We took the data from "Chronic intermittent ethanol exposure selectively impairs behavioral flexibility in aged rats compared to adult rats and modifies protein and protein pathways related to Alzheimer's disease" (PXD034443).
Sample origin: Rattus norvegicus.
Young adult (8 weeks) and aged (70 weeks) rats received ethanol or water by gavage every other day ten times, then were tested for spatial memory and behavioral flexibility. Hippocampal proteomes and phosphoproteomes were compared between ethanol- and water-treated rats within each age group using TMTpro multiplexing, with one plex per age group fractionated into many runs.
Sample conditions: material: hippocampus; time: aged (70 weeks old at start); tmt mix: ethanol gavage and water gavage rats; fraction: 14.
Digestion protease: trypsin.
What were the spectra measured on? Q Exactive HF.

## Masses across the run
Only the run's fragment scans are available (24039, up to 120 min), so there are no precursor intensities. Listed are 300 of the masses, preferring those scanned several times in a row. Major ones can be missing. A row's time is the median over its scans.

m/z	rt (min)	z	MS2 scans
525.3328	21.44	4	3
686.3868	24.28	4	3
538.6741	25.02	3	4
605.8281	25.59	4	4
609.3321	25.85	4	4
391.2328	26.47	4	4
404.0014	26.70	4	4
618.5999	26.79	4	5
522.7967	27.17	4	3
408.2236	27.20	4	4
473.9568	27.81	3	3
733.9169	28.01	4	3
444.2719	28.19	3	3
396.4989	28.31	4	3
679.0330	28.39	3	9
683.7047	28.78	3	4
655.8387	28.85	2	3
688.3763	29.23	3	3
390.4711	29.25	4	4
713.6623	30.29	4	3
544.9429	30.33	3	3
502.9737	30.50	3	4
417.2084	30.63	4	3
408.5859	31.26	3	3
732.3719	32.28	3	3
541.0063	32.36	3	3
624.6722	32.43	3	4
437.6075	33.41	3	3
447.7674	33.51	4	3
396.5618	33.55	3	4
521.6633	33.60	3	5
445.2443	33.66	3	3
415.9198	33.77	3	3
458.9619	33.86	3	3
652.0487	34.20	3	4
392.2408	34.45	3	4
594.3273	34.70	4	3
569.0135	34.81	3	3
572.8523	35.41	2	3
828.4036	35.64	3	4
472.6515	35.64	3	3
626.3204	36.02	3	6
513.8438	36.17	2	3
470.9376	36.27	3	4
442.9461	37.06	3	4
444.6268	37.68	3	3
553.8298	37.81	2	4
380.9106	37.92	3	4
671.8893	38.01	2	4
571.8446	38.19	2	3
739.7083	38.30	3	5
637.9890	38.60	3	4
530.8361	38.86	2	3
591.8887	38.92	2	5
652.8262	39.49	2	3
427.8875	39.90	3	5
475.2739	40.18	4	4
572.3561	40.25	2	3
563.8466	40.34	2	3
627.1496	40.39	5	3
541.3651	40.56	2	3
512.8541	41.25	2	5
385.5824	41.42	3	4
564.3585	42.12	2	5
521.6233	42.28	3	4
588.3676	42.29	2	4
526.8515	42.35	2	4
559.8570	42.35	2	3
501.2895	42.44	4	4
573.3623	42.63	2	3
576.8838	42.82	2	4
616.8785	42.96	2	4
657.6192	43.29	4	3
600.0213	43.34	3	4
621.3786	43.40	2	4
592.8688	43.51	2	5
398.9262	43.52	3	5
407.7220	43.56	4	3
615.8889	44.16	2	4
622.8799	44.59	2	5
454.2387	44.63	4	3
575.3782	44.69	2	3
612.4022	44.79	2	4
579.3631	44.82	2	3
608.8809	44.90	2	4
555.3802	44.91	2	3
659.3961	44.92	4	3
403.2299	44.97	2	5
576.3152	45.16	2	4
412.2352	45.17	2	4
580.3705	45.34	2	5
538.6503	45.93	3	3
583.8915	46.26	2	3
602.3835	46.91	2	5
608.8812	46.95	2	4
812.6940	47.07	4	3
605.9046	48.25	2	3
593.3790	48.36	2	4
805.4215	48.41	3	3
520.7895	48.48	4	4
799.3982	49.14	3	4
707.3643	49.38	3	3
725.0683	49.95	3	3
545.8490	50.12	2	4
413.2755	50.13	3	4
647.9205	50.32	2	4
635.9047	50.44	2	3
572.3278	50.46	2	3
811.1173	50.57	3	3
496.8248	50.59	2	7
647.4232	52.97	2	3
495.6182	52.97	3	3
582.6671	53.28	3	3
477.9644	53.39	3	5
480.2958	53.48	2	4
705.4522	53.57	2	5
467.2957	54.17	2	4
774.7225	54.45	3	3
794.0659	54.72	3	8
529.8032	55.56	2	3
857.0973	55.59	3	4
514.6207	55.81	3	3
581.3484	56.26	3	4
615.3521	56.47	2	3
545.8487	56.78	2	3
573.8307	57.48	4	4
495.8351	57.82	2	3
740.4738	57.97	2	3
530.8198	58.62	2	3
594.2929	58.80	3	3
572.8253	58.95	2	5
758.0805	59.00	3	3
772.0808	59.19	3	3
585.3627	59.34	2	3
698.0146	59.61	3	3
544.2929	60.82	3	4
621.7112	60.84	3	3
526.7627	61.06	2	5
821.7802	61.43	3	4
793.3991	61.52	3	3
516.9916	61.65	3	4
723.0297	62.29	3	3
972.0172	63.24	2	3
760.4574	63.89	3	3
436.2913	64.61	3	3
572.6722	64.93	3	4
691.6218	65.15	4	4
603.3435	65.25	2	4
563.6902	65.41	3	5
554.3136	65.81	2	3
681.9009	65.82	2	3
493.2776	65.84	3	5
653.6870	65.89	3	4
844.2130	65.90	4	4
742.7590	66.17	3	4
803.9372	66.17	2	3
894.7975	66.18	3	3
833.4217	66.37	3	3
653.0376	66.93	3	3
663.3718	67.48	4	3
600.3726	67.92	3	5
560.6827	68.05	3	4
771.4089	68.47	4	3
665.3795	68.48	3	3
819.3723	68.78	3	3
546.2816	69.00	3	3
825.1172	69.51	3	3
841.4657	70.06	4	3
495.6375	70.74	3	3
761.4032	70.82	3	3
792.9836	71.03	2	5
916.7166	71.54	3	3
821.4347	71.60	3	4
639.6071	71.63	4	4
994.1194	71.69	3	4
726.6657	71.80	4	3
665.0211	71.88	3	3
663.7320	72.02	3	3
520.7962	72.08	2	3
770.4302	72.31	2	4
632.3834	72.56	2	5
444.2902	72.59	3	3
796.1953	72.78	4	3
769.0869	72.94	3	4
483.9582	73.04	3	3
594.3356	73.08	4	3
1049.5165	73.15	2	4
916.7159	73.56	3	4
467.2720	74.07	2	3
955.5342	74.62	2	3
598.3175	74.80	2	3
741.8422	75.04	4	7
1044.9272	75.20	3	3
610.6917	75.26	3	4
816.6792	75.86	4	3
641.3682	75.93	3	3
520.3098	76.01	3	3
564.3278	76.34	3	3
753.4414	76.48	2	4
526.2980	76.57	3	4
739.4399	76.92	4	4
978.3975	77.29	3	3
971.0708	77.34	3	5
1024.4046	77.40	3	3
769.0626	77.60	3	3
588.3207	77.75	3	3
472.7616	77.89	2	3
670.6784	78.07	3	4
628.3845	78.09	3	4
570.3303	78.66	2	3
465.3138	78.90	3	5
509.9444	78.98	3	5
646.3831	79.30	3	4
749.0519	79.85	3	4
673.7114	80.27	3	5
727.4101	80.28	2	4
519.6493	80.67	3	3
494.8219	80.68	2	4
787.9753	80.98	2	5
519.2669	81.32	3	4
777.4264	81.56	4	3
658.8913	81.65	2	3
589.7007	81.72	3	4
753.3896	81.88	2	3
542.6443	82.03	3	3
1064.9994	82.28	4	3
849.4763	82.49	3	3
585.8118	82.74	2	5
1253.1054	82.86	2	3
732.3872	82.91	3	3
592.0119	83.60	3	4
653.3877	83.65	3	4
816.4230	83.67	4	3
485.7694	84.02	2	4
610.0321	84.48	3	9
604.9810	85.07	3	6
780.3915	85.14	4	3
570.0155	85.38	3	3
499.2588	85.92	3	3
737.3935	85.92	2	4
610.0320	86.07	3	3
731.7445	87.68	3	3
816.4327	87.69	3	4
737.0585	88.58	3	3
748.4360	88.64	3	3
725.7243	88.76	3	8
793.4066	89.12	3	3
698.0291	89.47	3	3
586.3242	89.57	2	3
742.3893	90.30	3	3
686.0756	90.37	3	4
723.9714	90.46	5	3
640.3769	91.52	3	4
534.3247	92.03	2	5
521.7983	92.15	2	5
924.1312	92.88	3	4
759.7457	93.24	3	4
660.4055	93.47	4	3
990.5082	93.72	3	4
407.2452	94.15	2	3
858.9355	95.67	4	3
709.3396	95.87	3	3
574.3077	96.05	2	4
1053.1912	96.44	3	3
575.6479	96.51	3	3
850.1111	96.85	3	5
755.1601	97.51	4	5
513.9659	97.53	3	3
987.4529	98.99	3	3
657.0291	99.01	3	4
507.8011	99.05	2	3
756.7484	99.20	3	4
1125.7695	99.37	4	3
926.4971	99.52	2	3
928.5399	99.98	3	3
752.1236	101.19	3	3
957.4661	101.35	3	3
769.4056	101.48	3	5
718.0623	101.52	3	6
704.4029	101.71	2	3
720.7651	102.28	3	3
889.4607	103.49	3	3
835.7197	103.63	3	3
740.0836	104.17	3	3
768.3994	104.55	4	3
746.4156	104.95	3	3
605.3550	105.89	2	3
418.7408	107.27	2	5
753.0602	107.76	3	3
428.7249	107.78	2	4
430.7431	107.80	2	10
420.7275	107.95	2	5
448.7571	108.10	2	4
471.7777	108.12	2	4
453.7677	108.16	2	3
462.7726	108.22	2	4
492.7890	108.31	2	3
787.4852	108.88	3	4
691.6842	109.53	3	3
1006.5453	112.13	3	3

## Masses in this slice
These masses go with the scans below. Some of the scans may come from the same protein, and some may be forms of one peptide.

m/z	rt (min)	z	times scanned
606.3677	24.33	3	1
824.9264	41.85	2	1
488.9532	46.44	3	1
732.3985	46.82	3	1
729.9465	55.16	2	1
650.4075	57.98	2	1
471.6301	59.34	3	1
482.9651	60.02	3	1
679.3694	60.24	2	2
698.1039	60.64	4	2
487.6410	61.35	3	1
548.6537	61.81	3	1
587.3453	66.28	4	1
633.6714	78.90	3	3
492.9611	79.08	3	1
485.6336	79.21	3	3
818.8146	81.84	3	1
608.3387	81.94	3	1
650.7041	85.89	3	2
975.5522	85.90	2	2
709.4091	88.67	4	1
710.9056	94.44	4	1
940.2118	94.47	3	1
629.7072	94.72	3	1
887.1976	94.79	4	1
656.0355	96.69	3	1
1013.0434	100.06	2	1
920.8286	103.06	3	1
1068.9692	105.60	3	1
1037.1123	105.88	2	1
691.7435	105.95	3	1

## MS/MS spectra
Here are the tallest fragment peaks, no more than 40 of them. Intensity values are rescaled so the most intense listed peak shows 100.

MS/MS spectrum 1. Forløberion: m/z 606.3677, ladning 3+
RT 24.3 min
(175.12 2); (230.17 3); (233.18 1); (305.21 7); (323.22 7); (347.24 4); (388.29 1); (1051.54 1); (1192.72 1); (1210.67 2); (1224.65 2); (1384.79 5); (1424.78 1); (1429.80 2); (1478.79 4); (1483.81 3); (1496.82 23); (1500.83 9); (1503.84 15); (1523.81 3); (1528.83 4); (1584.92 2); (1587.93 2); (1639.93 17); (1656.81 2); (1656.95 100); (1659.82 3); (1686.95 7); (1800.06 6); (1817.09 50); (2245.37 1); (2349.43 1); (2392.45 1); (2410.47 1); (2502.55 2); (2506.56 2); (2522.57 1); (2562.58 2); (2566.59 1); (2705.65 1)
Peptide: (tmtpro)-C(cam)TK(tmtpro)PDRK(tmtpro)
Certainty: tentative
Also possible: -
Ion assignments:
* 1210.67 = b5
* 1817.09 = p
* 305.21 = intact tag

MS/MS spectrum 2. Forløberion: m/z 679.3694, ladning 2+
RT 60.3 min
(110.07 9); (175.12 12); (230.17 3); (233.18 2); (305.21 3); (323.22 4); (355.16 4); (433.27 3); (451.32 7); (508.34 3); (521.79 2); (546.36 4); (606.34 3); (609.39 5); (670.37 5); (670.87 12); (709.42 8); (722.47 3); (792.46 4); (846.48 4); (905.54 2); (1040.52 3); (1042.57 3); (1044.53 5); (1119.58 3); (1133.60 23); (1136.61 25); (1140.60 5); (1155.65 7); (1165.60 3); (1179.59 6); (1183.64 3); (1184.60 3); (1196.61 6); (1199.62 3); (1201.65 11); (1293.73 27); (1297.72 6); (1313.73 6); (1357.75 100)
Peptide: (tmtpro)-MVGTVIM(ox)MR
Certainty: tentative
Also possible: (tmtpro)-MVGTVIMM(ox)R (tentative)
Ion assignments (first sequence):
* 175.12 = y1 +R
* 792.46 = b5
* 905.54 = b6 +I
* 1183.64 = b8 +M(ox)M
* 1165.60 = b8-18
* 670.37 = p-18^2
* 670.87 = p-17^2
* 305.21 = intact tag

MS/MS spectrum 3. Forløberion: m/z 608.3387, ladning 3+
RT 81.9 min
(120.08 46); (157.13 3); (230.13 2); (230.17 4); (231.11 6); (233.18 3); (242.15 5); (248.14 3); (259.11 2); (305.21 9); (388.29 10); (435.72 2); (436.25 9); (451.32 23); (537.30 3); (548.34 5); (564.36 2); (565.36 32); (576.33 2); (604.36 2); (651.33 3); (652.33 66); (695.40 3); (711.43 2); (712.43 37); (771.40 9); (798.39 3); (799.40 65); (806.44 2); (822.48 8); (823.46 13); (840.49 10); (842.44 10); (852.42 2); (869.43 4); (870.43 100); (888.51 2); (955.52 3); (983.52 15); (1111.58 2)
Peptide: (tmtpro)-MTDFAIQFNK(tmtpro)
Certainty: firm
Also possible: -
Ion assignments:
* 451.32 = y1 +K(tmtpro)
* 565.36 = y2 +N
* 712.43 = y3 +F
* 840.49 = y4 +Q
* 436.25 = b1 +(tmtpro)-M
* 537.30 = b2 +T
* 652.33 = b3 +D
* 799.40 = b4 +F
* 870.43 = b5 +A
* 983.52 = b6 +I
* 1111.58 = b7 +Q
* 548.34 = y2-17
* 695.40 = y3-17
* 822.48 = y4-18
* 823.46 = y4-17
* 852.42 = b5-18
* 771.40 = a4
* 842.44 = a5
* 955.52 = a6
* 242.15 = int IQ
* 120.08 = F immonium
* 305.21 = intact tag

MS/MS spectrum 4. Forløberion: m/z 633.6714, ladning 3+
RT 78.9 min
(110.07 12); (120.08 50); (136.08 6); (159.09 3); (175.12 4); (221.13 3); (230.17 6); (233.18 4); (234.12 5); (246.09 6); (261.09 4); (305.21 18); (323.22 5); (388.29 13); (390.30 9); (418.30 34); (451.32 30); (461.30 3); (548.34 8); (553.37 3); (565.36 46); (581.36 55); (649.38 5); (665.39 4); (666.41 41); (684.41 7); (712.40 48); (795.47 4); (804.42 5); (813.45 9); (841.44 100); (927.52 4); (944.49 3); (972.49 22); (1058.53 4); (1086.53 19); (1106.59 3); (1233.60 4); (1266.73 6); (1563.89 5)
Peptide: (tmtpro)-IYMEMNFTNK(tmtpro)
Certainty: firm
Also possible: -
Ion assignments:
* 451.32 = y1 +K(tmtpro)
* 565.36 = y2 +N
* 666.41 = y3 +T
* 927.52 = y5 +NF
* 418.30 = b1 +(tmtpro)-I
* 581.36 = b2 +Y
* 712.40 = b3 +M
* 841.44 = b4 +E
* 972.49 = b5 +M
* 1086.53 = b6 +N
* 1233.60 = b7 +F
* 548.34 = y2-17
* 649.38 = y3-17
* 795.47 = y4-18
* 390.30 = a1
* 553.37 = a2
* 684.41 = a3
* 813.45 = a4
* 944.49 = a5
* 1058.53 = a6
* 246.09 = int MN
* 261.09 = int ME
* 120.08 = F immonium
* 136.08 = Y immonium
* 305.21 = intact tag

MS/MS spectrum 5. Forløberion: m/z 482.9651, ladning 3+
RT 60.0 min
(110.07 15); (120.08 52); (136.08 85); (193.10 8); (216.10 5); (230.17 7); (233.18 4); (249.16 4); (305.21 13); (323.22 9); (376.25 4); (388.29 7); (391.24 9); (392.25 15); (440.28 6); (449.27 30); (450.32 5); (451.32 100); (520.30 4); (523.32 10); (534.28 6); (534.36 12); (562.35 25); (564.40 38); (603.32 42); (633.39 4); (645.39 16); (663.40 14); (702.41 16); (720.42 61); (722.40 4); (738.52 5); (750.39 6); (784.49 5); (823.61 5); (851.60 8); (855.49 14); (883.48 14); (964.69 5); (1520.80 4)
Peptide: (tmtpro)-SGLTGYIK(tmtpro)
Certainty: firm
Also possible: -
Ion assignments:
* 451.32 = y1 +K(tmtpro)
* 564.40 = y2 +I
* 784.49 = y4 +GY
* 392.25 = b1 +(tmtpro)-S
* 449.27 = b2 +G
* 562.35 = b3 +L
* 663.40 = b4 +T
* 720.42 = b5 +G
* 883.48 = b6 +Y
* 645.39 = b4-18
* 702.41 = b5-18
* 534.36 = a3
* 855.49 = a6
* 136.08 = Y immonium
* 305.21 = intact tag

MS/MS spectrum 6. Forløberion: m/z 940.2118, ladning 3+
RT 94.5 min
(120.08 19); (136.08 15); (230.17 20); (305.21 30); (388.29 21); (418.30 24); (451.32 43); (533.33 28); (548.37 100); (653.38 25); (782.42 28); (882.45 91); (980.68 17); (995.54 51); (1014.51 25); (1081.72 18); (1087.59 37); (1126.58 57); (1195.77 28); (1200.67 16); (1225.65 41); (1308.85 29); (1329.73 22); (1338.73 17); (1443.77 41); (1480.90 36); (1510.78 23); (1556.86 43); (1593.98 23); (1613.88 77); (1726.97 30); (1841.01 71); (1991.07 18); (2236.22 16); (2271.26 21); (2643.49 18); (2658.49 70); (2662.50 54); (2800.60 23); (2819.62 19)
Peptide: (tmtpro)-IDFSDIMVLGDINTK(tmtpro)PK(tmtpro)
Certainty: firm
Also possible: -
Ion assignments:
* 451.32 = y1 +K(tmtpro)
* 548.37 = y2 +P
* 980.68 = y3 +K(tmtpro)
* 1081.72 = y4 +T
* 1195.77 = y5 +N
* 1308.85 = y6 +I
* 1480.90 = y8 +GD
* 1593.98 = y9 +L
* 418.30 = b1 +(tmtpro)-I
* 533.33 = b2 +D
* 882.45 = b5 +FSD
* 995.54 = b6 +I
* 1126.58 = b7 +M
* 1225.65 = b8 +V
* 1338.73 = b9 +L
* 1510.78 = b11 +GD
* 2271.26 = b15
* 120.08 = F immonium
* 305.21 = intact tag

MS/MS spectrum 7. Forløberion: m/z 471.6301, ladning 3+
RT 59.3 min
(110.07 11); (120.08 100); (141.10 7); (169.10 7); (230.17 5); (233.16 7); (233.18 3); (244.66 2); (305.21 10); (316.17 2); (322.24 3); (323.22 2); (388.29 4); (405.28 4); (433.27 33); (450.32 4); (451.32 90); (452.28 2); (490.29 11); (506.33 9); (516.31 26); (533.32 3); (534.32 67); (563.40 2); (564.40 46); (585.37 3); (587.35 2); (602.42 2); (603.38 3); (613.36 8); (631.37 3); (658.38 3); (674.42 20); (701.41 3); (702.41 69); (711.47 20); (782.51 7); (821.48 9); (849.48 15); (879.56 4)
Peptide: (tmtpro)-QTPAFLK(tmtpro)
Certainty: firm
Also possible: -
Ion assignments:
* 451.32 = y1 +K(tmtpro)
* 564.40 = y2 +L
* 711.47 = y3 +F
* 782.51 = y4 +A
* 879.56 = y5 +P
* 433.27 = b1 +(tmtpro)-Q
* 534.32 = b2 +T
* 631.37 = b3 +P
* 702.41 = b4 +A
* 849.48 = b5 +F
* 516.31 = b2-18
* 613.36 = b3-18
* 405.28 = a1
* 506.33 = a2
* 603.38 = a3
* 674.42 = a4
* 821.48 = a5
* 141.10 = int PA-28
* 169.10 = int PA
* 316.17 = int PAF
* 120.08 = F immonium
* 305.21 = intact tag

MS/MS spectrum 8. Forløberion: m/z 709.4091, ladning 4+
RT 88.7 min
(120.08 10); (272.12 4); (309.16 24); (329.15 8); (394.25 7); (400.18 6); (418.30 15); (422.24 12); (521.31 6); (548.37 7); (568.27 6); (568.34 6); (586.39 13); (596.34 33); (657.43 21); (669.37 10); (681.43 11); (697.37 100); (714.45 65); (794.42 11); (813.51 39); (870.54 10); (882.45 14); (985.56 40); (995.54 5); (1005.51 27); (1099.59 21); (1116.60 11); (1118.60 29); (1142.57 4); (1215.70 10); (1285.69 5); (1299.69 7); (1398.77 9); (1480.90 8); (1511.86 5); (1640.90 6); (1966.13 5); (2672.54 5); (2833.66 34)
Compared with scan 6, this peptide measures about 15.99 Da heavier. Shared peaks include that scan's b1, b5, b6, y2 and y8. Shifted by that mass: scan 6's b7 to 1142.57.
Peptide: (tmtpro)-IDFSDIM(ox)VLGDINTK(tmtpro)PK(tmtpro)
Certainty: good
Also possible: -
Ion assignments:
* 548.37 = y2 +PK(tmtpro)
* 1480.90 = y8
* 418.30 = b1 +(tmtpro)-I
* 882.45 = b5
* 995.54 = b6 +I
* 1142.57 = b7 +M(ox)
* 120.08 = F immonium

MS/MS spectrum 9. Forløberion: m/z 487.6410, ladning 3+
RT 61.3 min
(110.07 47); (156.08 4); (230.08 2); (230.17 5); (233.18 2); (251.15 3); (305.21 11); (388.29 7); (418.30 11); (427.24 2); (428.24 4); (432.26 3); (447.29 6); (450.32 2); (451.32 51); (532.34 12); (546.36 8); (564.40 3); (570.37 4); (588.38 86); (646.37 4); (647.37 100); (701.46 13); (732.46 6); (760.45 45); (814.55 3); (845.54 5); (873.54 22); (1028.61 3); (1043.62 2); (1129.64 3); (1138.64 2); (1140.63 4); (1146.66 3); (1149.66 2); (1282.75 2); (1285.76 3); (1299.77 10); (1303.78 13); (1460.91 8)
Peptide: (tmtpro)-LNDLLHK(tmtpro)
Certainty: firm
Also possible: -
Ion assignments:
* 451.32 = y1 +K(tmtpro)
* 588.38 = y2 +H
* 701.46 = y3 +L
* 814.55 = y4 +L
* 1043.62 = y6 +ND
* 418.30 = b1 +(tmtpro)-L
* 532.34 = b2 +N
* 647.37 = b3 +D
* 760.45 = b4 +L
* 873.54 = b5 +L
* 570.37 = y2-18
* 732.46 = a4
* 845.54 = a5
* 1460.91 = p
* 230.08 = int ND
* 251.15 = int LH
* 110.07 = H immonium
* 305.21 = intact tag

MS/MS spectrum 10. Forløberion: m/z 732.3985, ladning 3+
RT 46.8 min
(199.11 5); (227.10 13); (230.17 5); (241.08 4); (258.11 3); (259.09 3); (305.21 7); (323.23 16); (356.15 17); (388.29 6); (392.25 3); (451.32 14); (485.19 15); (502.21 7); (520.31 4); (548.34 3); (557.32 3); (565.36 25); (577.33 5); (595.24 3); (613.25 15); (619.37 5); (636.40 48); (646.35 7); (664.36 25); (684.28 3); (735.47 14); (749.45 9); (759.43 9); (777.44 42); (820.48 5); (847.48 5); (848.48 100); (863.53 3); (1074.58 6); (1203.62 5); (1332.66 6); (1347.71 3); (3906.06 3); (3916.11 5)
Peptide: (tmtpro)-SQGSIAPEEEQVANK(tmtpro)
Certainty: firm
Also possible: -
Ion assignments:
* 451.32 = y1 +K(tmtpro)
* 565.36 = y2 +N
* 636.40 = y3 +A
* 735.47 = y4 +V
* 863.53 = y5 +Q
* 1347.71 = y9
* 392.25 = b1 +(tmtpro)-S
* 520.31 = b2 +Q
* 577.33 = b3 +G
* 664.36 = b4 +S
* 777.44 = b5 +I
* 848.48 = b6 +A
* 1074.58 = b8 +PE
* 1203.62 = b9 +E
* 1332.66 = b10 +E
* 548.34 = y2-17
* 619.37 = y3-17
* 646.35 = b4-18
* 759.43 = b5-18
* 749.45 = a5
* 820.48 = a6
* 199.11 = int PE-28
* 227.10 = int PE
* 241.08 = int EE-18
* 258.11 = int EQ
* 259.09 = int EE
* 356.15 = int PEE
* 485.19 = int PEEE
* 613.25 = int PEEEQ
* 305.21 = intact tag

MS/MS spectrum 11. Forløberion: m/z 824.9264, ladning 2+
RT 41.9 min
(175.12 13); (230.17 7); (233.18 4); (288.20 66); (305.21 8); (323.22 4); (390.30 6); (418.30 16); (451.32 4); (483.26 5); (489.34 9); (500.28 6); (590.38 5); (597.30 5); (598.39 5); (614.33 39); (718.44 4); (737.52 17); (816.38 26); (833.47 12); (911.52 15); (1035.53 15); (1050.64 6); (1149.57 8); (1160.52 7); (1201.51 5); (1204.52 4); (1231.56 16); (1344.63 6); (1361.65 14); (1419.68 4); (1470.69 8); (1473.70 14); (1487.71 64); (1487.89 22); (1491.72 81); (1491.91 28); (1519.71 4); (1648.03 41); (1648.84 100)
Peptide: (tmtpro)-LATQDSDNPDLR
Certainty: firm
Also possible: -
Ion assignments:
* 175.12 = y1 +R
* 288.20 = y2 +L
* 500.28 = y4 +PD
* 614.33 = y5 +N
* 816.38 = y7 +SD
* 1160.52 = y10 +TQD
* 1231.56 = y11 +A
* 418.30 = b1 +(tmtpro)-L
* 489.34 = b2 +A
* 590.38 = b3 +T
* 718.44 = b4 +Q
* 833.47 = b5 +D
* 1035.53 = b7 +SD
* 1149.57 = b8 +N
* 1361.65 = b10 +PD
* 483.26 = y4-17
* 597.30 = y5-17
* 1344.63 = b10-17
* 390.30 = a1
* 1648.84 = p
* 305.21 = intact tag

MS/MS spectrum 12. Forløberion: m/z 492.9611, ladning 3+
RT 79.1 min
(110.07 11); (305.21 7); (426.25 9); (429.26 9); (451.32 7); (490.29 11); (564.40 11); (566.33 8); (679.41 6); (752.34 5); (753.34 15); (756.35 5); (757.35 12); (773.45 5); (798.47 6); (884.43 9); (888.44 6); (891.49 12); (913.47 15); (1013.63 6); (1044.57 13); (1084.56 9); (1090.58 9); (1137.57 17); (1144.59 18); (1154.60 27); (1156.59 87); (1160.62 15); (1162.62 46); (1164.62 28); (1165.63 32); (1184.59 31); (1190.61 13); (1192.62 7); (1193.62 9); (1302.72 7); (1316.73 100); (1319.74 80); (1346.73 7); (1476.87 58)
Peptide: (tmtpro)-FNIPDLK(tmtpro) plus a sodium ion in place of a proton (+21.982 Da), site not determined
Certainty: tentative
Also possible: -
Ion assignments:
* 451.32 = y1 +K(tmtpro)
* 564.40 = y2 +L
* 798.47 = y4 +PD(na)
* 566.33 = b2 +(tmtpro)-FN
* 679.41 = b3 +I
* 913.47 = b5 +PD(na)
* 1476.87 = p
* 305.21 = intact tag

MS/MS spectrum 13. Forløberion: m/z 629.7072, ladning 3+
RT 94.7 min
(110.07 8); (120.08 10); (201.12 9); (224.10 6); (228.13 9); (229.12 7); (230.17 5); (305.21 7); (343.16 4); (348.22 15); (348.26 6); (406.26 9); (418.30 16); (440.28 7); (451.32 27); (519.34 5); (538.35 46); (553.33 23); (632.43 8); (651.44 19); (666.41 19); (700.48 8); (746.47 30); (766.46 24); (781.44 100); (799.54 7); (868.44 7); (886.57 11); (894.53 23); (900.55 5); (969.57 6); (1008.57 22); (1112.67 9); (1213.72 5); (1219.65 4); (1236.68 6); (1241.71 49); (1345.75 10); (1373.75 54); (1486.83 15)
Peptide: (tmtpro)-TFLDLNLDLSK(tmtpro)
Certainty: firm
Also possible: -
Ion assignments:
* 451.32 = y1 +K(tmtpro)
* 538.35 = y2 +S
* 651.44 = y3 +L
* 766.46 = y4 +D
* 406.26 = b1 +(tmtpro)-T
* 553.33 = b2 +F
* 666.41 = b3 +L
* 781.44 = b4 +D
* 894.53 = b5 +L
* 1008.57 = b6 +N
* 1236.68 = b8 +LD
* 1219.65 = b8-17
* 201.12 = int LS
* 228.13 = int LN
* 229.12 = int LD
* 343.16 = int DLN
* 120.08 = F immonium
* 305.21 = intact tag

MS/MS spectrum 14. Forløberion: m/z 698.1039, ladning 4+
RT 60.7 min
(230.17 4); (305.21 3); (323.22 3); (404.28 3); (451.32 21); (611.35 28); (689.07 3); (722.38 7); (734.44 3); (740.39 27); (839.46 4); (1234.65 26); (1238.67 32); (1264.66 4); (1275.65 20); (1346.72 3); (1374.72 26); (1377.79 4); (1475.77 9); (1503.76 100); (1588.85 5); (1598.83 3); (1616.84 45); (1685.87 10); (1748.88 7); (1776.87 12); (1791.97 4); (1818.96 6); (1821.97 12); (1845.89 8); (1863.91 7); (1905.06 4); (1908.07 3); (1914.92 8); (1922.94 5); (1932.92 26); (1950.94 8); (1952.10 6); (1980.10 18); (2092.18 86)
Peptide: (tmtpro)-VLNDRDEEVELC(cam)SSVEC(cam)K(tmtpro)
Certainty: firm
Also possible: -
Ion assignments:
* 451.32 = y1 +K(tmtpro)
* 611.35 = y2 +C(cam)
* 740.39 = y3 +E
* 839.46 = y4 +V
* 404.28 = b1 +(tmtpro)-V
* 1275.65 = b8
* 1374.72 = b9 +V
* 1503.76 = b10 +E
* 1616.84 = b11 +L
* 1776.87 = b12 +C(cam)
* 1863.91 = b13 +S
* 1950.94 = b14 +S
* 722.38 = y3-18
* 1598.83 = b11-18
* 1845.89 = b13-18
* 1932.92 = b14-18
* 1346.72 = a9
* 1475.77 = a10
* 1588.85 = a11
* 1748.88 = a12
* 1922.94 = a14
* 305.21 = intact tag

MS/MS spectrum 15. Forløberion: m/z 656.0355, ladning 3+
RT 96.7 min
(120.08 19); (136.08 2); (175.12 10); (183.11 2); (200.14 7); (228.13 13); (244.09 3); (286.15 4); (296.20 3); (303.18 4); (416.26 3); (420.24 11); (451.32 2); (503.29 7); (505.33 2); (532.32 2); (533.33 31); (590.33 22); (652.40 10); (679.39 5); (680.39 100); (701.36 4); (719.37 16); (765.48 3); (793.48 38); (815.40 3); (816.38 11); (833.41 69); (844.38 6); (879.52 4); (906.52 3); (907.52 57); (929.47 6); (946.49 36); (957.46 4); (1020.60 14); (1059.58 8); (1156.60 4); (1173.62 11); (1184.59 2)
Peptide: (tmtpro)-DLFINLLNESSLQR
Certainty: firm
Also possible: -
Ion assignments:
* 175.12 = y1 +R
* 303.18 = y2 +Q
* 416.26 = y3 +L
* 503.29 = y4 +S
* 590.33 = y5 +S
* 719.37 = y6 +E
* 833.41 = y7 +N
* 946.49 = y8 +L
* 1059.58 = y9 +L
* 1173.62 = y10 +N
* 420.24 = b1 +(tmtpro)-D
* 533.33 = b2 +L
* 680.39 = b3 +F
* 793.48 = b4 +I
* 907.52 = b5 +N
* 1020.60 = b6 +L
* 286.15 = y2-17
* 701.36 = y6-18
* 815.40 = y7-18
* 816.38 = y7-17
* 929.47 = y8-17
* 1156.60 = y10-17
* 505.33 = a2
* 652.40 = a3
* 765.48 = a4
* 879.52 = a5
* 200.14 = int IN-28
* 228.13 = int IN
* 244.09 = int NE
* 120.08 = F immonium

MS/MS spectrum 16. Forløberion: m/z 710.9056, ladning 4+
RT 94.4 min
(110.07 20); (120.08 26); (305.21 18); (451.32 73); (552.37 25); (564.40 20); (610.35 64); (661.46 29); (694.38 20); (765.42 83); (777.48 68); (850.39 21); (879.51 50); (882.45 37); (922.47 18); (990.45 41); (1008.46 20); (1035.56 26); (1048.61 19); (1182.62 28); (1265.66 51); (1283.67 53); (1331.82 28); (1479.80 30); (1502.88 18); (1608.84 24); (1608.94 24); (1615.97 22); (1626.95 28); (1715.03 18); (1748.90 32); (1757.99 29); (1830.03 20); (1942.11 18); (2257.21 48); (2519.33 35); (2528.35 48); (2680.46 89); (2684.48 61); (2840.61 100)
Peptide: (tmtpro)-FAHDFLFTPVEASLLAPQTK(tmtpro)
Certainty: good
Also possible: -
Ion assignments:
* 451.32 = y1 +K(tmtpro)
* 552.37 = y2 +T
* 777.48 = y4 +PQ
* 922.47 = b5
* 1035.56 = b6 +L
* 1182.62 = b7 +F
* 1283.67 = b8 +T
* 1479.80 = b10 +PV
* 1608.84 = b11 +E
* 1265.66 = b8-18
* 1748.90 = b13-18
* 110.07 = H immonium
* 120.08 = F immonium
* 305.21 = intact tag

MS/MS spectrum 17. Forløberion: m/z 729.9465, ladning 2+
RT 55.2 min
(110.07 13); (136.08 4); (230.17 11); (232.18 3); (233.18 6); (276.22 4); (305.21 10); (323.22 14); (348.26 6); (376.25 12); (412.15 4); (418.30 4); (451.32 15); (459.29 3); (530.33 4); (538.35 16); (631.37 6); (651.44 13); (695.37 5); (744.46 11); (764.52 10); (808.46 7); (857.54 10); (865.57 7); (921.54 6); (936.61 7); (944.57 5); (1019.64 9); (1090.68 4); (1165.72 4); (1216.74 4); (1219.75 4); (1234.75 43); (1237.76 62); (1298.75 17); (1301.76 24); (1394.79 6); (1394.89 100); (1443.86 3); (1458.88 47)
Peptide: (tmtpro)-AM(ox)ATLLSK(tmtpro)
Certainty: firm
Also possible: -
Ion assignments:
* 451.32 = y1 +K(tmtpro)
* 538.35 = y2 +S
* 651.44 = y3 +L
* 764.52 = y4 +L
* 865.57 = y5 +T
* 936.61 = y6 +A
* 376.25 = b1 +(tmtpro)-A
* 695.37 = b4 +M(ox)AT
* 808.46 = b5 +L
* 921.54 = b6 +L
* 1019.64 = y7-64
* 459.29 = b2-64
* 530.33 = b3-64
* 631.37 = b4-64
* 744.46 = b5-64
* 857.54 = b6-64
* 944.57 = b7-64
* 348.26 = a1
* 1458.88 = p
* 305.21 = intact tag

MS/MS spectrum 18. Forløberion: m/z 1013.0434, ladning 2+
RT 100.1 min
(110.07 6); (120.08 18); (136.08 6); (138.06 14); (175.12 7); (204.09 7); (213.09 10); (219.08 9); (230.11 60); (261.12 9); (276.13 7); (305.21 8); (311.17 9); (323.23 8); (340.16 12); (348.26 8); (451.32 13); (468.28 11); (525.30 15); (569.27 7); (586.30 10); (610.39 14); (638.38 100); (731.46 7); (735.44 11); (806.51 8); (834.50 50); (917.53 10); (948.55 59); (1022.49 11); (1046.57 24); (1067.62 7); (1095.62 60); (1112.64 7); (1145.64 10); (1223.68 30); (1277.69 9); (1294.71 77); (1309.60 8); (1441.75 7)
Peptide: (tmtpro)-YGLPVNFQAM(ox)LLQPN
Certainty: firm
Also possible: -
Ion assignments:
* 230.11 = y2 +PN
* 468.28 = b1 +(tmtpro)-Y
* 525.30 = b2 +G
* 638.38 = b3 +L
* 735.44 = b4 +P
* 834.50 = b5 +V
* 948.55 = b6 +N
* 1095.62 = b7 +F
* 1223.68 = b8 +Q
* 1294.71 = b9 +A
* 1441.75 = b10 +M(ox)
* 213.09 = y2-17
* 340.16 = y3-18
* 1277.69 = b9-17
* 610.39 = a3
* 806.51 = a5
* 1067.62 = a7
* 219.08 = int AM(ox)
* 276.13 = int FQ
* 311.17 = int PVN
* 586.30 = int PVNFQ
* 120.08 = F immonium
* 136.08 = Y immonium
* 305.21 = intact tag

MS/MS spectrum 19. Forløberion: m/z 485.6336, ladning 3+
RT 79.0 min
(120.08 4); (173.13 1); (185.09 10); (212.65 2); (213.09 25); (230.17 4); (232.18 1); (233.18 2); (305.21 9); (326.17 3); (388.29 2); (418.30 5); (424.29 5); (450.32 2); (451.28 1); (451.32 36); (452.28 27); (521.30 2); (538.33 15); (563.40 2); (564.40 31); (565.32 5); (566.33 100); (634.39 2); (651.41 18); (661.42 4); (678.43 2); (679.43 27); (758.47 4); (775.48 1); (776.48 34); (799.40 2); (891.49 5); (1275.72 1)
Peptide: (tmtpro)-FNIPDLK(tmtpro)
Certainty: firm
Also possible: -
Ion assignments:
* 451.32 = y1 +K(tmtpro)
* 564.40 = y2 +L
* 679.43 = y3 +D
* 776.48 = y4 +P
* 452.28 = b1 +(tmtpro)-F
* 566.33 = b2 +N
* 891.49 = b5 +IPD
* 661.42 = y3-18
* 758.47 = y4-18
* 424.29 = a1
* 538.33 = a2
* 651.41 = a3
* 185.09 = int PD-28
* 213.09 = int PD
* 326.17 = int IPD
* 120.08 = F immonium
* 305.21 = intact tag

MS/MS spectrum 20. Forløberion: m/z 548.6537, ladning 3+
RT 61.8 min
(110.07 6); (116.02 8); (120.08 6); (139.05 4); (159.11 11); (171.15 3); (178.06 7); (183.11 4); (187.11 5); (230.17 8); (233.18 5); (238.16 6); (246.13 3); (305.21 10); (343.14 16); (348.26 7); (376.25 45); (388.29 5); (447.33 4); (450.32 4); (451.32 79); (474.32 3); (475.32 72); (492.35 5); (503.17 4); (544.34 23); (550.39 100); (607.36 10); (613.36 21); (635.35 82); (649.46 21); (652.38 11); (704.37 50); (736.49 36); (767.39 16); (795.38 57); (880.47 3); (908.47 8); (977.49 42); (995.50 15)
Peptide: (tmtpro)-AVC(cam)C(cam)LSVVK(tmtpro)
Certainty: firm
Also possible: -
Ion assignments:
* 451.32 = y1 +K(tmtpro)
* 550.39 = y2 +V
* 649.46 = y3 +V
* 736.49 = y4 +S
* 376.25 = b1 +(tmtpro)-A
* 475.32 = b2 +V
* 635.35 = b3 +C(cam)
* 795.38 = b4 +C(cam)
* 908.47 = b5 +L
* 995.50 = b6 +S
* 977.49 = b6-18
* 348.26 = a1
* 447.33 = a2
* 607.36 = a3
* 767.39 = a4
* 880.47 = a5
* 159.11 = int SV-28
* 187.11 = int SV
* 305.21 = intact tag

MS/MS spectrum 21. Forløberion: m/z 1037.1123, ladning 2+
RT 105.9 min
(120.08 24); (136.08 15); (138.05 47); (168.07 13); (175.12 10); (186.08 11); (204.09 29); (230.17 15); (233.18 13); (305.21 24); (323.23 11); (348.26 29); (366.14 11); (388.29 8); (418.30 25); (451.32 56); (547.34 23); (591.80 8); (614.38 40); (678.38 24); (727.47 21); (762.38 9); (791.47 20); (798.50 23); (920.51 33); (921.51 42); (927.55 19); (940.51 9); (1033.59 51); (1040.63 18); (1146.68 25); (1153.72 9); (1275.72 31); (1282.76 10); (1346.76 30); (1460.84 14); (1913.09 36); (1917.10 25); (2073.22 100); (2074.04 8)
Peptide: (tmtpro)-LEMLEIIEAIYK(tmtpro)
Certainty: firm
Also possible: -
Ion assignments:
* 451.32 = y1 +K(tmtpro)
* 614.38 = y2 +Y
* 727.47 = y3 +I
* 798.50 = y4 +A
* 927.55 = y5 +E
* 1040.63 = y6 +I
* 1153.72 = y7 +I
* 1282.76 = y8 +E
* 418.30 = b1 +(tmtpro)-L
* 547.34 = b2 +E
* 678.38 = b3 +M
* 791.47 = b4 +L
* 920.51 = b5 +E
* 1033.59 = b6 +I
* 1146.68 = b7 +I
* 1275.72 = b8 +E
* 1346.76 = b9 +A
* 2073.22 = p
* 136.08 = Y immonium
* 305.21 = intact tag

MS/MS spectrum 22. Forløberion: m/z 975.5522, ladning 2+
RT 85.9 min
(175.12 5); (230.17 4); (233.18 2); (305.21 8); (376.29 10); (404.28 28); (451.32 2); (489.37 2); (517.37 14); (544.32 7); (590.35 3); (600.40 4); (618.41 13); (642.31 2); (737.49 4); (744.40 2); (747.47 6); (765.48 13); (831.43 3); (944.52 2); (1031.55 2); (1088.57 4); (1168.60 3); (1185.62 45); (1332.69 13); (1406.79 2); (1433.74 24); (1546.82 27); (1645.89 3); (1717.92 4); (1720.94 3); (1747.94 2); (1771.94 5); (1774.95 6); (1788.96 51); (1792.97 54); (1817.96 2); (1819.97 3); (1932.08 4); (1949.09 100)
Peptide: (tmtpro)-VITFPGSLSAELQQR
Certainty: firm
Also possible: -
Ion assignments:
* 175.12 = y1 +R
* 544.32 = y4 +LQQ
* 744.40 = y6 +AE
* 831.43 = y7 +S
* 944.52 = y8 +L
* 1031.55 = y9 +S
* 1088.57 = y10 +G
* 1185.62 = y11 +P
* 1332.69 = y12 +F
* 1433.74 = y13 +T
* 1546.82 = y14 +I
* 404.28 = b1 +(tmtpro)-V
* 517.37 = b2 +I
* 618.41 = b3 +T
* 765.48 = b4 +F
* 1406.79 = b11
* 1168.60 = y11-17
* 600.40 = b3-18
* 747.47 = b4-18
* 376.29 = a1
* 489.37 = a2
* 737.49 = a4
* 305.21 = intact tag

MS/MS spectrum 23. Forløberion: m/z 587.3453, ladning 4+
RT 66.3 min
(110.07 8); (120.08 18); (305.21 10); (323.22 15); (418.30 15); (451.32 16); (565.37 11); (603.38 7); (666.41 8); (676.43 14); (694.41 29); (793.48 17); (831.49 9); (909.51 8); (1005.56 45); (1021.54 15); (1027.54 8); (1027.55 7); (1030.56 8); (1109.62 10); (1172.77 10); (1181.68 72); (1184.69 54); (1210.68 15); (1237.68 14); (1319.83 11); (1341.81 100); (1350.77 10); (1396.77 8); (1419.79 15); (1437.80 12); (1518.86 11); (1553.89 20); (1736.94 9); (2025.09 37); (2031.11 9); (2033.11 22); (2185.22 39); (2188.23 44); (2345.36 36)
Peptide: (tmtpro)-LFEVPDPNK(tmtpro)PQK(tmtpro) with a sodium ion in place of a proton (+21.982 Da) (unlocalised)
Certainty: good
Also possible: -
Ion assignments:
* 451.32 = y1 +K(tmtpro)
* 676.43 = y3 +PQ
* 1319.83 = y6 +PNK(tmtpro)
* 1553.89 = y8 +PD(na)
* 418.30 = b1 +(tmtpro)-L
* 565.37 = b2 +F
* 694.41 = b3 +E
* 793.48 = b4 +V
* 1027.54 = b6 +PD(na)
* 603.38 = y5-17^2
* 666.41 = a3
* 120.08 = F immonium
* 305.21 = intact tag

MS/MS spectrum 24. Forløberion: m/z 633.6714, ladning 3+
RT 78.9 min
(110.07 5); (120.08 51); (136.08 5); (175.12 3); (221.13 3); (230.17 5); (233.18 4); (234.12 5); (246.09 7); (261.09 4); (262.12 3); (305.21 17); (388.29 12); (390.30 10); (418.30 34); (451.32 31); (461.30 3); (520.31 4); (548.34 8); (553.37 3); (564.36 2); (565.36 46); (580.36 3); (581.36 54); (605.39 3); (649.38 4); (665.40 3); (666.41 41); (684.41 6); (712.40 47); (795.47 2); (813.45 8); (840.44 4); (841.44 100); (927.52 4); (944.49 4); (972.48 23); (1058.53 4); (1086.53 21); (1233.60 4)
The same precursor as scan 4 and at about the same time. Shared peaks include that scan's b4, b5, b6, b7, y1, y2, y3 and y5.
Peptide: (tmtpro)-IYMEMNFTNK(tmtpro)
Certainty: firm
Also possible: -
Ion assignments:
* 451.32 = y1 +K(tmtpro)
* 565.36 = y2 +N
* 666.41 = y3 +T
* 927.52 = y5 +NF
* 418.30 = b1 +(tmtpro)-I
* 581.36 = b2 +Y
* 712.40 = b3 +M
* 841.44 = b4 +E
* 972.48 = b5 +M
* 1086.53 = b6 +N
* 1233.60 = b7 +F
* 548.34 = y2-17
* 649.38 = y3-17
* 795.47 = y4-18
* 390.30 = a1
* 553.37 = a2
* 684.41 = a3
* 813.45 = a4
* 944.49 = a5
* 1058.53 = a6
* 234.12 = int NF-28
* 246.09 = int MN
* 261.09 = int ME
* 262.12 = int NF
* 120.08 = F immonium
* 136.08 = Y immonium
* 305.21 = intact tag

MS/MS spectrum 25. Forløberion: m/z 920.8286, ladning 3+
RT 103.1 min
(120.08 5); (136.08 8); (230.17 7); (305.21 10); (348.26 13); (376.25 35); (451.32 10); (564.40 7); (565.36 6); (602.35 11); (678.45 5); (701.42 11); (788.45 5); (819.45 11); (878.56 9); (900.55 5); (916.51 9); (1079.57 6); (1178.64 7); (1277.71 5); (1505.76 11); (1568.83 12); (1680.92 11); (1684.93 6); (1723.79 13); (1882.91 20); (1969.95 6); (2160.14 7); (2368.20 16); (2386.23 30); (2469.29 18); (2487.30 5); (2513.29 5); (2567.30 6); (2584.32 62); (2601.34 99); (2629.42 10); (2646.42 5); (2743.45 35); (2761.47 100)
Peptide: (tmtpro)-APEVSQYIYQVYDSILK(tmtpro)N and a sodium ion in place of a proton (+21.982 Da), position not fixed by the fragments
Certainty: good
Also possible: -
Ion assignments:
* 565.36 = y2 +K(tmtpro)N
* 678.45 = y3 +L
* 878.56 = y5 +SI
* 1178.64 = y7 +YD(na)
* 1277.71 = y8 +V
* 1568.83 = y10 +YQ
* 376.25 = b1 +(tmtpro)-A
* 602.35 = b3 +PE
* 701.42 = b4 +V
* 788.45 = b5 +S
* 916.51 = b6 +Q
* 1079.57 = b7 +Y
* 1882.91 = b13
* 1969.95 = b14 +S
* 2368.20 = y17-17
* 348.26 = a1
* 136.08 = Y immonium
* 305.21 = intact tag

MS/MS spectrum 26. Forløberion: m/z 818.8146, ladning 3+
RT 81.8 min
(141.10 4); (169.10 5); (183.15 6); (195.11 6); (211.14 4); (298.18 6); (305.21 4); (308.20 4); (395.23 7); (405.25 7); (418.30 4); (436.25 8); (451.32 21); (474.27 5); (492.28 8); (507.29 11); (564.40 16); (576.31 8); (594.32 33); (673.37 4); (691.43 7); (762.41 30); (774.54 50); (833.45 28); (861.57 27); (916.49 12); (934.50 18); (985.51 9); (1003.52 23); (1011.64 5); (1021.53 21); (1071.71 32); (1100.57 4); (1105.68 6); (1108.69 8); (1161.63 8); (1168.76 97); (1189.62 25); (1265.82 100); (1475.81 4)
Peptide: (tmtpro)-MASPAATSPAPPPISPIIK(tmtpro)
Certainty: firm
Also possible: -
Ion assignments:
* 451.32 = y1 +K(tmtpro)
* 564.40 = y2 +I
* 774.54 = y4 +PI
* 861.57 = y5 +S
* 1071.71 = y7 +PI
* 1168.76 = y8 +P
* 1265.82 = y9 +P
* 436.25 = b1 +(tmtpro)-M
* 507.29 = b2 +A
* 594.32 = b3 +S
* 762.41 = b5 +PA
* 833.45 = b6 +A
* 934.50 = b7 +T
* 1021.53 = b8 +S
* 1189.62 = b10 +PA
* 576.31 = b3-18
* 673.37 = b4-18
* 916.49 = b7-18
* 1003.52 = b8-18
* 1100.57 = b9-18
* 1161.63 = a10
* 141.10 = int PA-28
* 169.10 = int PA
* 183.15 = int PI-28
* 195.11 = int PP
* 211.14 = int PI
* 298.18 = int PIS
* 308.20 = int PPI
* 395.23 = int PPIS
* 405.25 = int PPPI
* 492.28 = int PPPIS
* 305.21 = intact tag

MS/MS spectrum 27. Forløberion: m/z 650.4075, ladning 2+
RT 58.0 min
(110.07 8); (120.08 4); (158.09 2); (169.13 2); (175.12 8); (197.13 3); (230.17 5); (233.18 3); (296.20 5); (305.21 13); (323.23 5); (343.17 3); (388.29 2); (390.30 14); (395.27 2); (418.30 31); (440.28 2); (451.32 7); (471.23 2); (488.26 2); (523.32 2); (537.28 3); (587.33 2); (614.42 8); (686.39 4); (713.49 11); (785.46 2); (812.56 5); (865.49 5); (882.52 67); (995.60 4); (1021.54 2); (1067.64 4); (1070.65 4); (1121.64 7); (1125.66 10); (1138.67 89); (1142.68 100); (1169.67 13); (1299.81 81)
Peptide: (tmtpro)-LPVVVQNAR
Certainty: firm
Also possible: -
Ion assignments:
* 175.12 = y1 +R
* 488.26 = y4 +QNA
* 587.33 = y5 +V
* 686.39 = y6 +V
* 785.46 = y7 +V
* 882.52 = y8 +P
* 418.30 = b1 +(tmtpro)-L
* 614.42 = b3 +PV
* 713.49 = b4 +V
* 812.56 = b5 +V
* 158.09 = y1-17
* 343.17 = y3-17
* 471.23 = y4-17
* 865.49 = y8-17
* 390.30 = a1
* 1299.81 = p
* 296.20 = int PVV
* 395.27 = int PVVV
* 523.32 = int PVVVQ
* 305.21 = intact tag

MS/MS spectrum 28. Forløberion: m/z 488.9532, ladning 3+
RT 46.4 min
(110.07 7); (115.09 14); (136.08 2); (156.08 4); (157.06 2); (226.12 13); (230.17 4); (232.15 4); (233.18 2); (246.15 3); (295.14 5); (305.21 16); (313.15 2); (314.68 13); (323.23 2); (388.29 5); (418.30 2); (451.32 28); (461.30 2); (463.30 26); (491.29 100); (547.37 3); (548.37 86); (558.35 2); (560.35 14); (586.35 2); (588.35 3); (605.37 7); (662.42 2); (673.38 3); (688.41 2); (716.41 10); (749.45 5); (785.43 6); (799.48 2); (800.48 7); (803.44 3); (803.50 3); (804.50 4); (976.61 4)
Peptide: (tmtpro)-WPQSNPK(tmtpro)
Certainty: firm
Also possible: -
Ion assignments:
* 451.32 = y1 +K(tmtpro)
* 548.37 = y2 +P
* 662.42 = y3 +N
* 749.45 = y4 +S
* 491.29 = b1 +(tmtpro)-W
* 588.35 = b2 +P
* 716.41 = b3 +Q
* 803.44 = b4 +S
* 785.43 = b4-18
* 463.30 = a1
* 560.35 = a2
* 688.41 = a3
* 226.12 = int PQ
* 295.14 = int PQS-18
* 313.15 = int PQS
* 305.21 = intact tag

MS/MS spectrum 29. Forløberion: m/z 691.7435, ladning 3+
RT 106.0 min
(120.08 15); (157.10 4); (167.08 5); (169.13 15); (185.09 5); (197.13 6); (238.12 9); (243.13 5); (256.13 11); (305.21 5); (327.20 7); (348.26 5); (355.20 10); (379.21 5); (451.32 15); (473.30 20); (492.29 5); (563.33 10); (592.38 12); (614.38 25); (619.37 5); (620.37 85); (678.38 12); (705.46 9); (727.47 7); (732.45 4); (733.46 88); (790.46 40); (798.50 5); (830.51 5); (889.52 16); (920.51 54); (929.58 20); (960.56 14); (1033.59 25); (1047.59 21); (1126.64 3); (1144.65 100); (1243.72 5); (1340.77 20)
The same neutral mass as scan 21, at another charge and at about the same time. Shared peaks include scan 21's b3, b5, b6, y1, y2, y3 and y4.
Peptide: (tmtpro)-LEMLEIIEAIYK(tmtpro)
Certainty: firm
Also possible: -
Ion assignments:
* 451.32 = y1 +K(tmtpro)
* 614.38 = y2 +Y
* 727.47 = y3 +I
* 798.50 = y4 +A
* 678.38 = b3 +(tmtpro)-LEM
* 920.51 = b5 +LE
* 1033.59 = b6 +I
* 305.21 = intact tag
Likely interfering peptide: (tmtpro)-PAFIPVPSAVVQAIFGR/3 at m/z 691.74, with y3 379.21, b2 473.30, y4 492.29, y5 563.33, b3 620.37, b4 733.46, y7 790.46, b5 830.51, y8 889.52, b6 929.58, y9 960.56, y10 1047.59, y11 1144.65, y12 1243.72, y13 1340.77

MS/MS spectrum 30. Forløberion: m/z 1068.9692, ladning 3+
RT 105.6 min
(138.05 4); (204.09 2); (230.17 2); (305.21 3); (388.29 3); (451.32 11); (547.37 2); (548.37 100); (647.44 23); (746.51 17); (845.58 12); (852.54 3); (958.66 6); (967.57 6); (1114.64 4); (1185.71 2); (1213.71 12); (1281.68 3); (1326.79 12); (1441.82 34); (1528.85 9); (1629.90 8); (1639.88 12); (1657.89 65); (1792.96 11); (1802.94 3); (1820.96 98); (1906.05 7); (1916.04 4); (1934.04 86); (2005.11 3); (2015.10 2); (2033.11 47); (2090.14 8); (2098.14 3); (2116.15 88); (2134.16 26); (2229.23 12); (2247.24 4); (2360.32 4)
Peptide: (tmtpro)-K(tmtpro)DDFVLDSEYLVTLLVVVPK(tmtpro)
Certainty: firm
Also possible: -
Ion assignments:
* 451.32 = y1 +K(tmtpro)
* 548.37 = y2 +P
* 647.44 = y3 +V
* 746.51 = y4 +V
* 845.58 = y5 +V
* 958.66 = y6 +L
* 852.54 = b2 +(tmtpro)-K(tmtpro)D
* 967.57 = b3 +D
* 1114.64 = b4 +F
* 1213.71 = b5 +V
* 1326.79 = b6 +L
* 1441.82 = b7 +D
* 1528.85 = b8 +S
* 1657.89 = b9 +E
* 1820.96 = b10 +Y
* 1934.04 = b11 +L
* 2033.11 = b12 +V
* 2134.16 = b13 +T
* 2247.24 = b14 +L
* 2360.32 = b15 +L
* 1639.88 = b9-18
* 1802.94 = b10-18
* 1916.04 = b11-18
* 2015.10 = b12-18
* 2116.15 = b13-18
* 2229.23 = b14-18
* 1185.71 = a5
* 1629.90 = a9
* 1792.96 = a10
* 1906.05 = a11
* 2005.11 = a12
* 305.21 = intact tag

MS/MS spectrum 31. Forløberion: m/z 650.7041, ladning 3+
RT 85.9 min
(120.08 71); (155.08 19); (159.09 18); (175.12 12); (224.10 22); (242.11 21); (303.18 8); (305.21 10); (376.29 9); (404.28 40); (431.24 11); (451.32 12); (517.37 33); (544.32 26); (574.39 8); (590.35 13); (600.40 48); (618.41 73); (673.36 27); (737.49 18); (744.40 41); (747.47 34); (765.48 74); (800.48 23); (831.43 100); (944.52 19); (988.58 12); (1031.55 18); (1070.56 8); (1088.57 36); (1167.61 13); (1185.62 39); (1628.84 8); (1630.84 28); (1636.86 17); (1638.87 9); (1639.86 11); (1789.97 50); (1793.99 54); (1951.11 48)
The same neutral mass as scan 22, in a different charge state and at about the same time. Shared peaks include that scan's y1, y4, y6, y7, y8, y9, y10 and y11.
Peptide: (tmtpro)-VITFPGSLSAELQQR
Certainty: firm
Also possible: -
Ion assignments:
* 175.12 = y1 +R
* 303.18 = y2 +Q
* 431.24 = y3 +Q
* 544.32 = y4 +L
* 673.36 = y5 +E
* 744.40 = y6 +A
* 831.43 = y7 +S
* 944.52 = y8 +L
* 1031.55 = y9 +S
* 1088.57 = y10 +G
* 1185.62 = y11 +P
* 404.28 = b1 +(tmtpro)-V
* 517.37 = b2 +I
* 618.41 = b3 +T
* 765.48 = b4 +F
* 1070.56 = y10-18
* 1167.61 = y11-18
* 600.40 = b3-18
* 747.47 = b4-18
* 988.58 = b7-18
* 376.29 = a1
* 737.49 = a4
* 155.08 = int PG
* 224.10 = int PGS-18
* 242.11 = int PGS
* 120.08 = F immonium
* 305.21 = intact tag

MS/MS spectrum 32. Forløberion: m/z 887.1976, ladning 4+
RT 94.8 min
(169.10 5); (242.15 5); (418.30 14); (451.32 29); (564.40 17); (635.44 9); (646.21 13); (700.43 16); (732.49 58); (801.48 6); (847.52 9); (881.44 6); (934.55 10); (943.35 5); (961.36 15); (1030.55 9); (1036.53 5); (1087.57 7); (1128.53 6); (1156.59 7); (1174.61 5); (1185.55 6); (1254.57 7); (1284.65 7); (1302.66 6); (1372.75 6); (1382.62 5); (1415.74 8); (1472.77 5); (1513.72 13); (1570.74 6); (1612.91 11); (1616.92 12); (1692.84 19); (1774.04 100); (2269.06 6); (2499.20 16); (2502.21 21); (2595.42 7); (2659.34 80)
Peptide: (tmtpro)-QVS(ph)VTNDGSQLGALVPSEC(cam)GDLSDPALK(tmtpro)
Certainty: fair
Also possible: -
Ion assignments:
* 451.32 = y1 +K(tmtpro)
* 564.40 = y2 +L
* 635.44 = y3 +A
* 732.49 = y4 +P
* 847.52 = y5 +D
* 934.55 = y6 +S
* 1692.84 = y13
* 1128.53 = b7
* 1185.55 = b8 +G
* 1513.72 = b11 +SQL
* 1570.74 = b12 +G
* 700.43 = b4-98
* 801.48 = b5-98
* 881.44 = b5-18
* 1030.55 = b7-98
* 1087.57 = b8-98
* 1174.61 = b9-98
* 1254.57 = b9-18
* 1302.66 = b10-98
* 1382.62 = b10-18
* 1415.74 = b11-98
* 1472.77 = b12-98
* 169.10 = int PA
* 242.15 = int QL
* 646.21 = int PSEC(cam)GD

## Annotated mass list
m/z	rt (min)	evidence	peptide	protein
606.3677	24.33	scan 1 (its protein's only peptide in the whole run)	(tmtpro)-C(cam)TK(tmtpro)PDRK(tmtpro) (uncertain)	Protein transport protein Sec61 subunit gamma (Q6TXI0), if the peptide is right (rests on one peptide)
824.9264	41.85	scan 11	(tmtpro)-LATQDSDNPDLR	Ap2b1 (or a close relative)
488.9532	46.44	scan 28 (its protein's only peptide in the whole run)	(tmtpro)-WPQSNPK(tmtpro)	Acin1 (rests on one peptide)
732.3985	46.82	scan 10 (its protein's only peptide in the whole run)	(tmtpro)-SQGSIAPEEEQVANK(tmtpro)	Smarce1 (rests on one peptide)
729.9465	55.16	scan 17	(tmtpro)-AM(ox)ATLLSK(tmtpro)	Slc12a2
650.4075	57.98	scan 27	(tmtpro)-LPVVVQNAR	Fcsk
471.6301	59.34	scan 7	(tmtpro)-QTPAFLK(tmtpro)	Nwd2
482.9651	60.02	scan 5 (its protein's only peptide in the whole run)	(tmtpro)-SGLTGYIK(tmtpro)	Srp68 (rests on one peptide)
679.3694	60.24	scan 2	(tmtpro)-MVGTVIM(ox)MR (site uncertain)	Hpcal4
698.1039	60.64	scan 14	(tmtpro)-VLNDRDEEVELC(cam)SSVEC(cam)K(tmtpro)	Cluh
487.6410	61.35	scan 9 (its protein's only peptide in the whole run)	(tmtpro)-LNDLLHK(tmtpro)	Tdrd7 (rests on one peptide)
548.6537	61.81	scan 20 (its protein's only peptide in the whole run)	(tmtpro)-AVC(cam)C(cam)LSVVK(tmtpro)	THUMP domain containing 1 (A0ABK0LET2) (rests on one peptide)
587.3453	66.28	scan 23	(tmtpro)-LFEVPDPNK(tmtpro)PQK(tmtpro), carrying a sodium ion in place of a proton (+21.982 Da) at an undetermined site	Iqsec1
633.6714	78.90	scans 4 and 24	(tmtpro)-IYMEMNFTNK(tmtpro)	Ap2b1
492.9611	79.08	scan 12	(tmtpro)-FNIPDLK(tmtpro), carrying a sodium ion in place of a proton (+21.982 Da) at an undetermined site (only a guess)	Atp6v1c1, if the peptide is right
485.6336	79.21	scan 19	(tmtpro)-FNIPDLK(tmtpro)	Atp6v1c1
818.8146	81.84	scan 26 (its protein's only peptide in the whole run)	(tmtpro)-MASPAATSPAPPPISPIIK(tmtpro)	Cdc42ep1 (rests on one peptide)
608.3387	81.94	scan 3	(tmtpro)-MTDFAIQFNK(tmtpro)	Ap2b1
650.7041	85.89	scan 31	(tmtpro)-VITFPGSLSAELQQR	Nwd2
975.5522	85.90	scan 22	(tmtpro)-VITFPGSLSAELQQR	Nwd2
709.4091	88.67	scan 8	(tmtpro)-IDFSDIM(ox)VLGDINTK(tmtpro)PK(tmtpro)	Slc12a2
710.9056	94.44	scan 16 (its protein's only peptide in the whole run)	(tmtpro)-FAHDFLFTPVEASLLAPQTK(tmtpro)	As3mt (rests on one peptide)
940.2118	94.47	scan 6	(tmtpro)-IDFSDIMVLGDINTK(tmtpro)PK(tmtpro)	Slc12a2
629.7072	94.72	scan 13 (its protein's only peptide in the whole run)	(tmtpro)-TFLDLNLDLSK(tmtpro)	Ndufv3 (rests on one peptide)
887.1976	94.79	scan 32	(tmtpro)-QVS(ph)VTNDGSQLGALVPSEC(cam)GDLSDPALK(tmtpro) (uncertain)	Iqsec1, if the peptide is right
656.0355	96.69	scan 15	(tmtpro)-DLFINLLNESSLQR	Nwd2
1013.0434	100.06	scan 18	(tmtpro)-YGLPVNFQAM(ox)LLQPN	Atp6v1c1
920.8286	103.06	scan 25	(tmtpro)-APEVSQYIYQVYDSILK(tmtpro)N + a sodium ion in place of a proton (+21.982 Da) (site open)	Ap2b1
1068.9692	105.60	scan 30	(tmtpro)-K(tmtpro)DDFVLDSEYLVTLLVVVPK(tmtpro)	Atp6v1c1
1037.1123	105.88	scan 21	(tmtpro)-LEMLEIIEAIYK(tmtpro)	Hpcal4
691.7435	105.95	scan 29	(tmtpro)-LEMLEIIEAIYK(tmtpro)	Hpcal4

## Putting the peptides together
- Scans 2, 21 and 29: 2 peptides of Hippocalcin-like protein 4 (Hpcal4, P35332). These scans cover residues 119-139 of its 191 residues.
- Scans 3, 4, 11, 24 and 25: 4 peptides of AP-2 complex subunit beta (Ap2b1, P62944). These scans cover residues 509-520, 736-745, 750-759 and 920-937 of its 937 residues. 1 of the peptides could also come from a close relative.
- Scans 6, 8 and 17: 2 peptides of Solute carrier family 12 member 2 (Slc12a2, E9PTX9). These scans cover residues 1062-1069 and 1072-1088 of its 1203 residues.
- Scans 7, 15, 22 and 31: 3 peptides of NACHT and WD repeat domain containing 2 (Nwd2, A0A0G2JZT1). These scans cover residues 260-266, 506-519 and 915-929 of its 1754 residues.
- Scans 18, 19 and 30: 3 peptides of V-type proton ATPase subunit C 1 (Atp6v1c1, Q5FVI6). These scans cover residues 38-44, 172-191 and 310-324 of its 382 residues. Scan 12 may belong here too.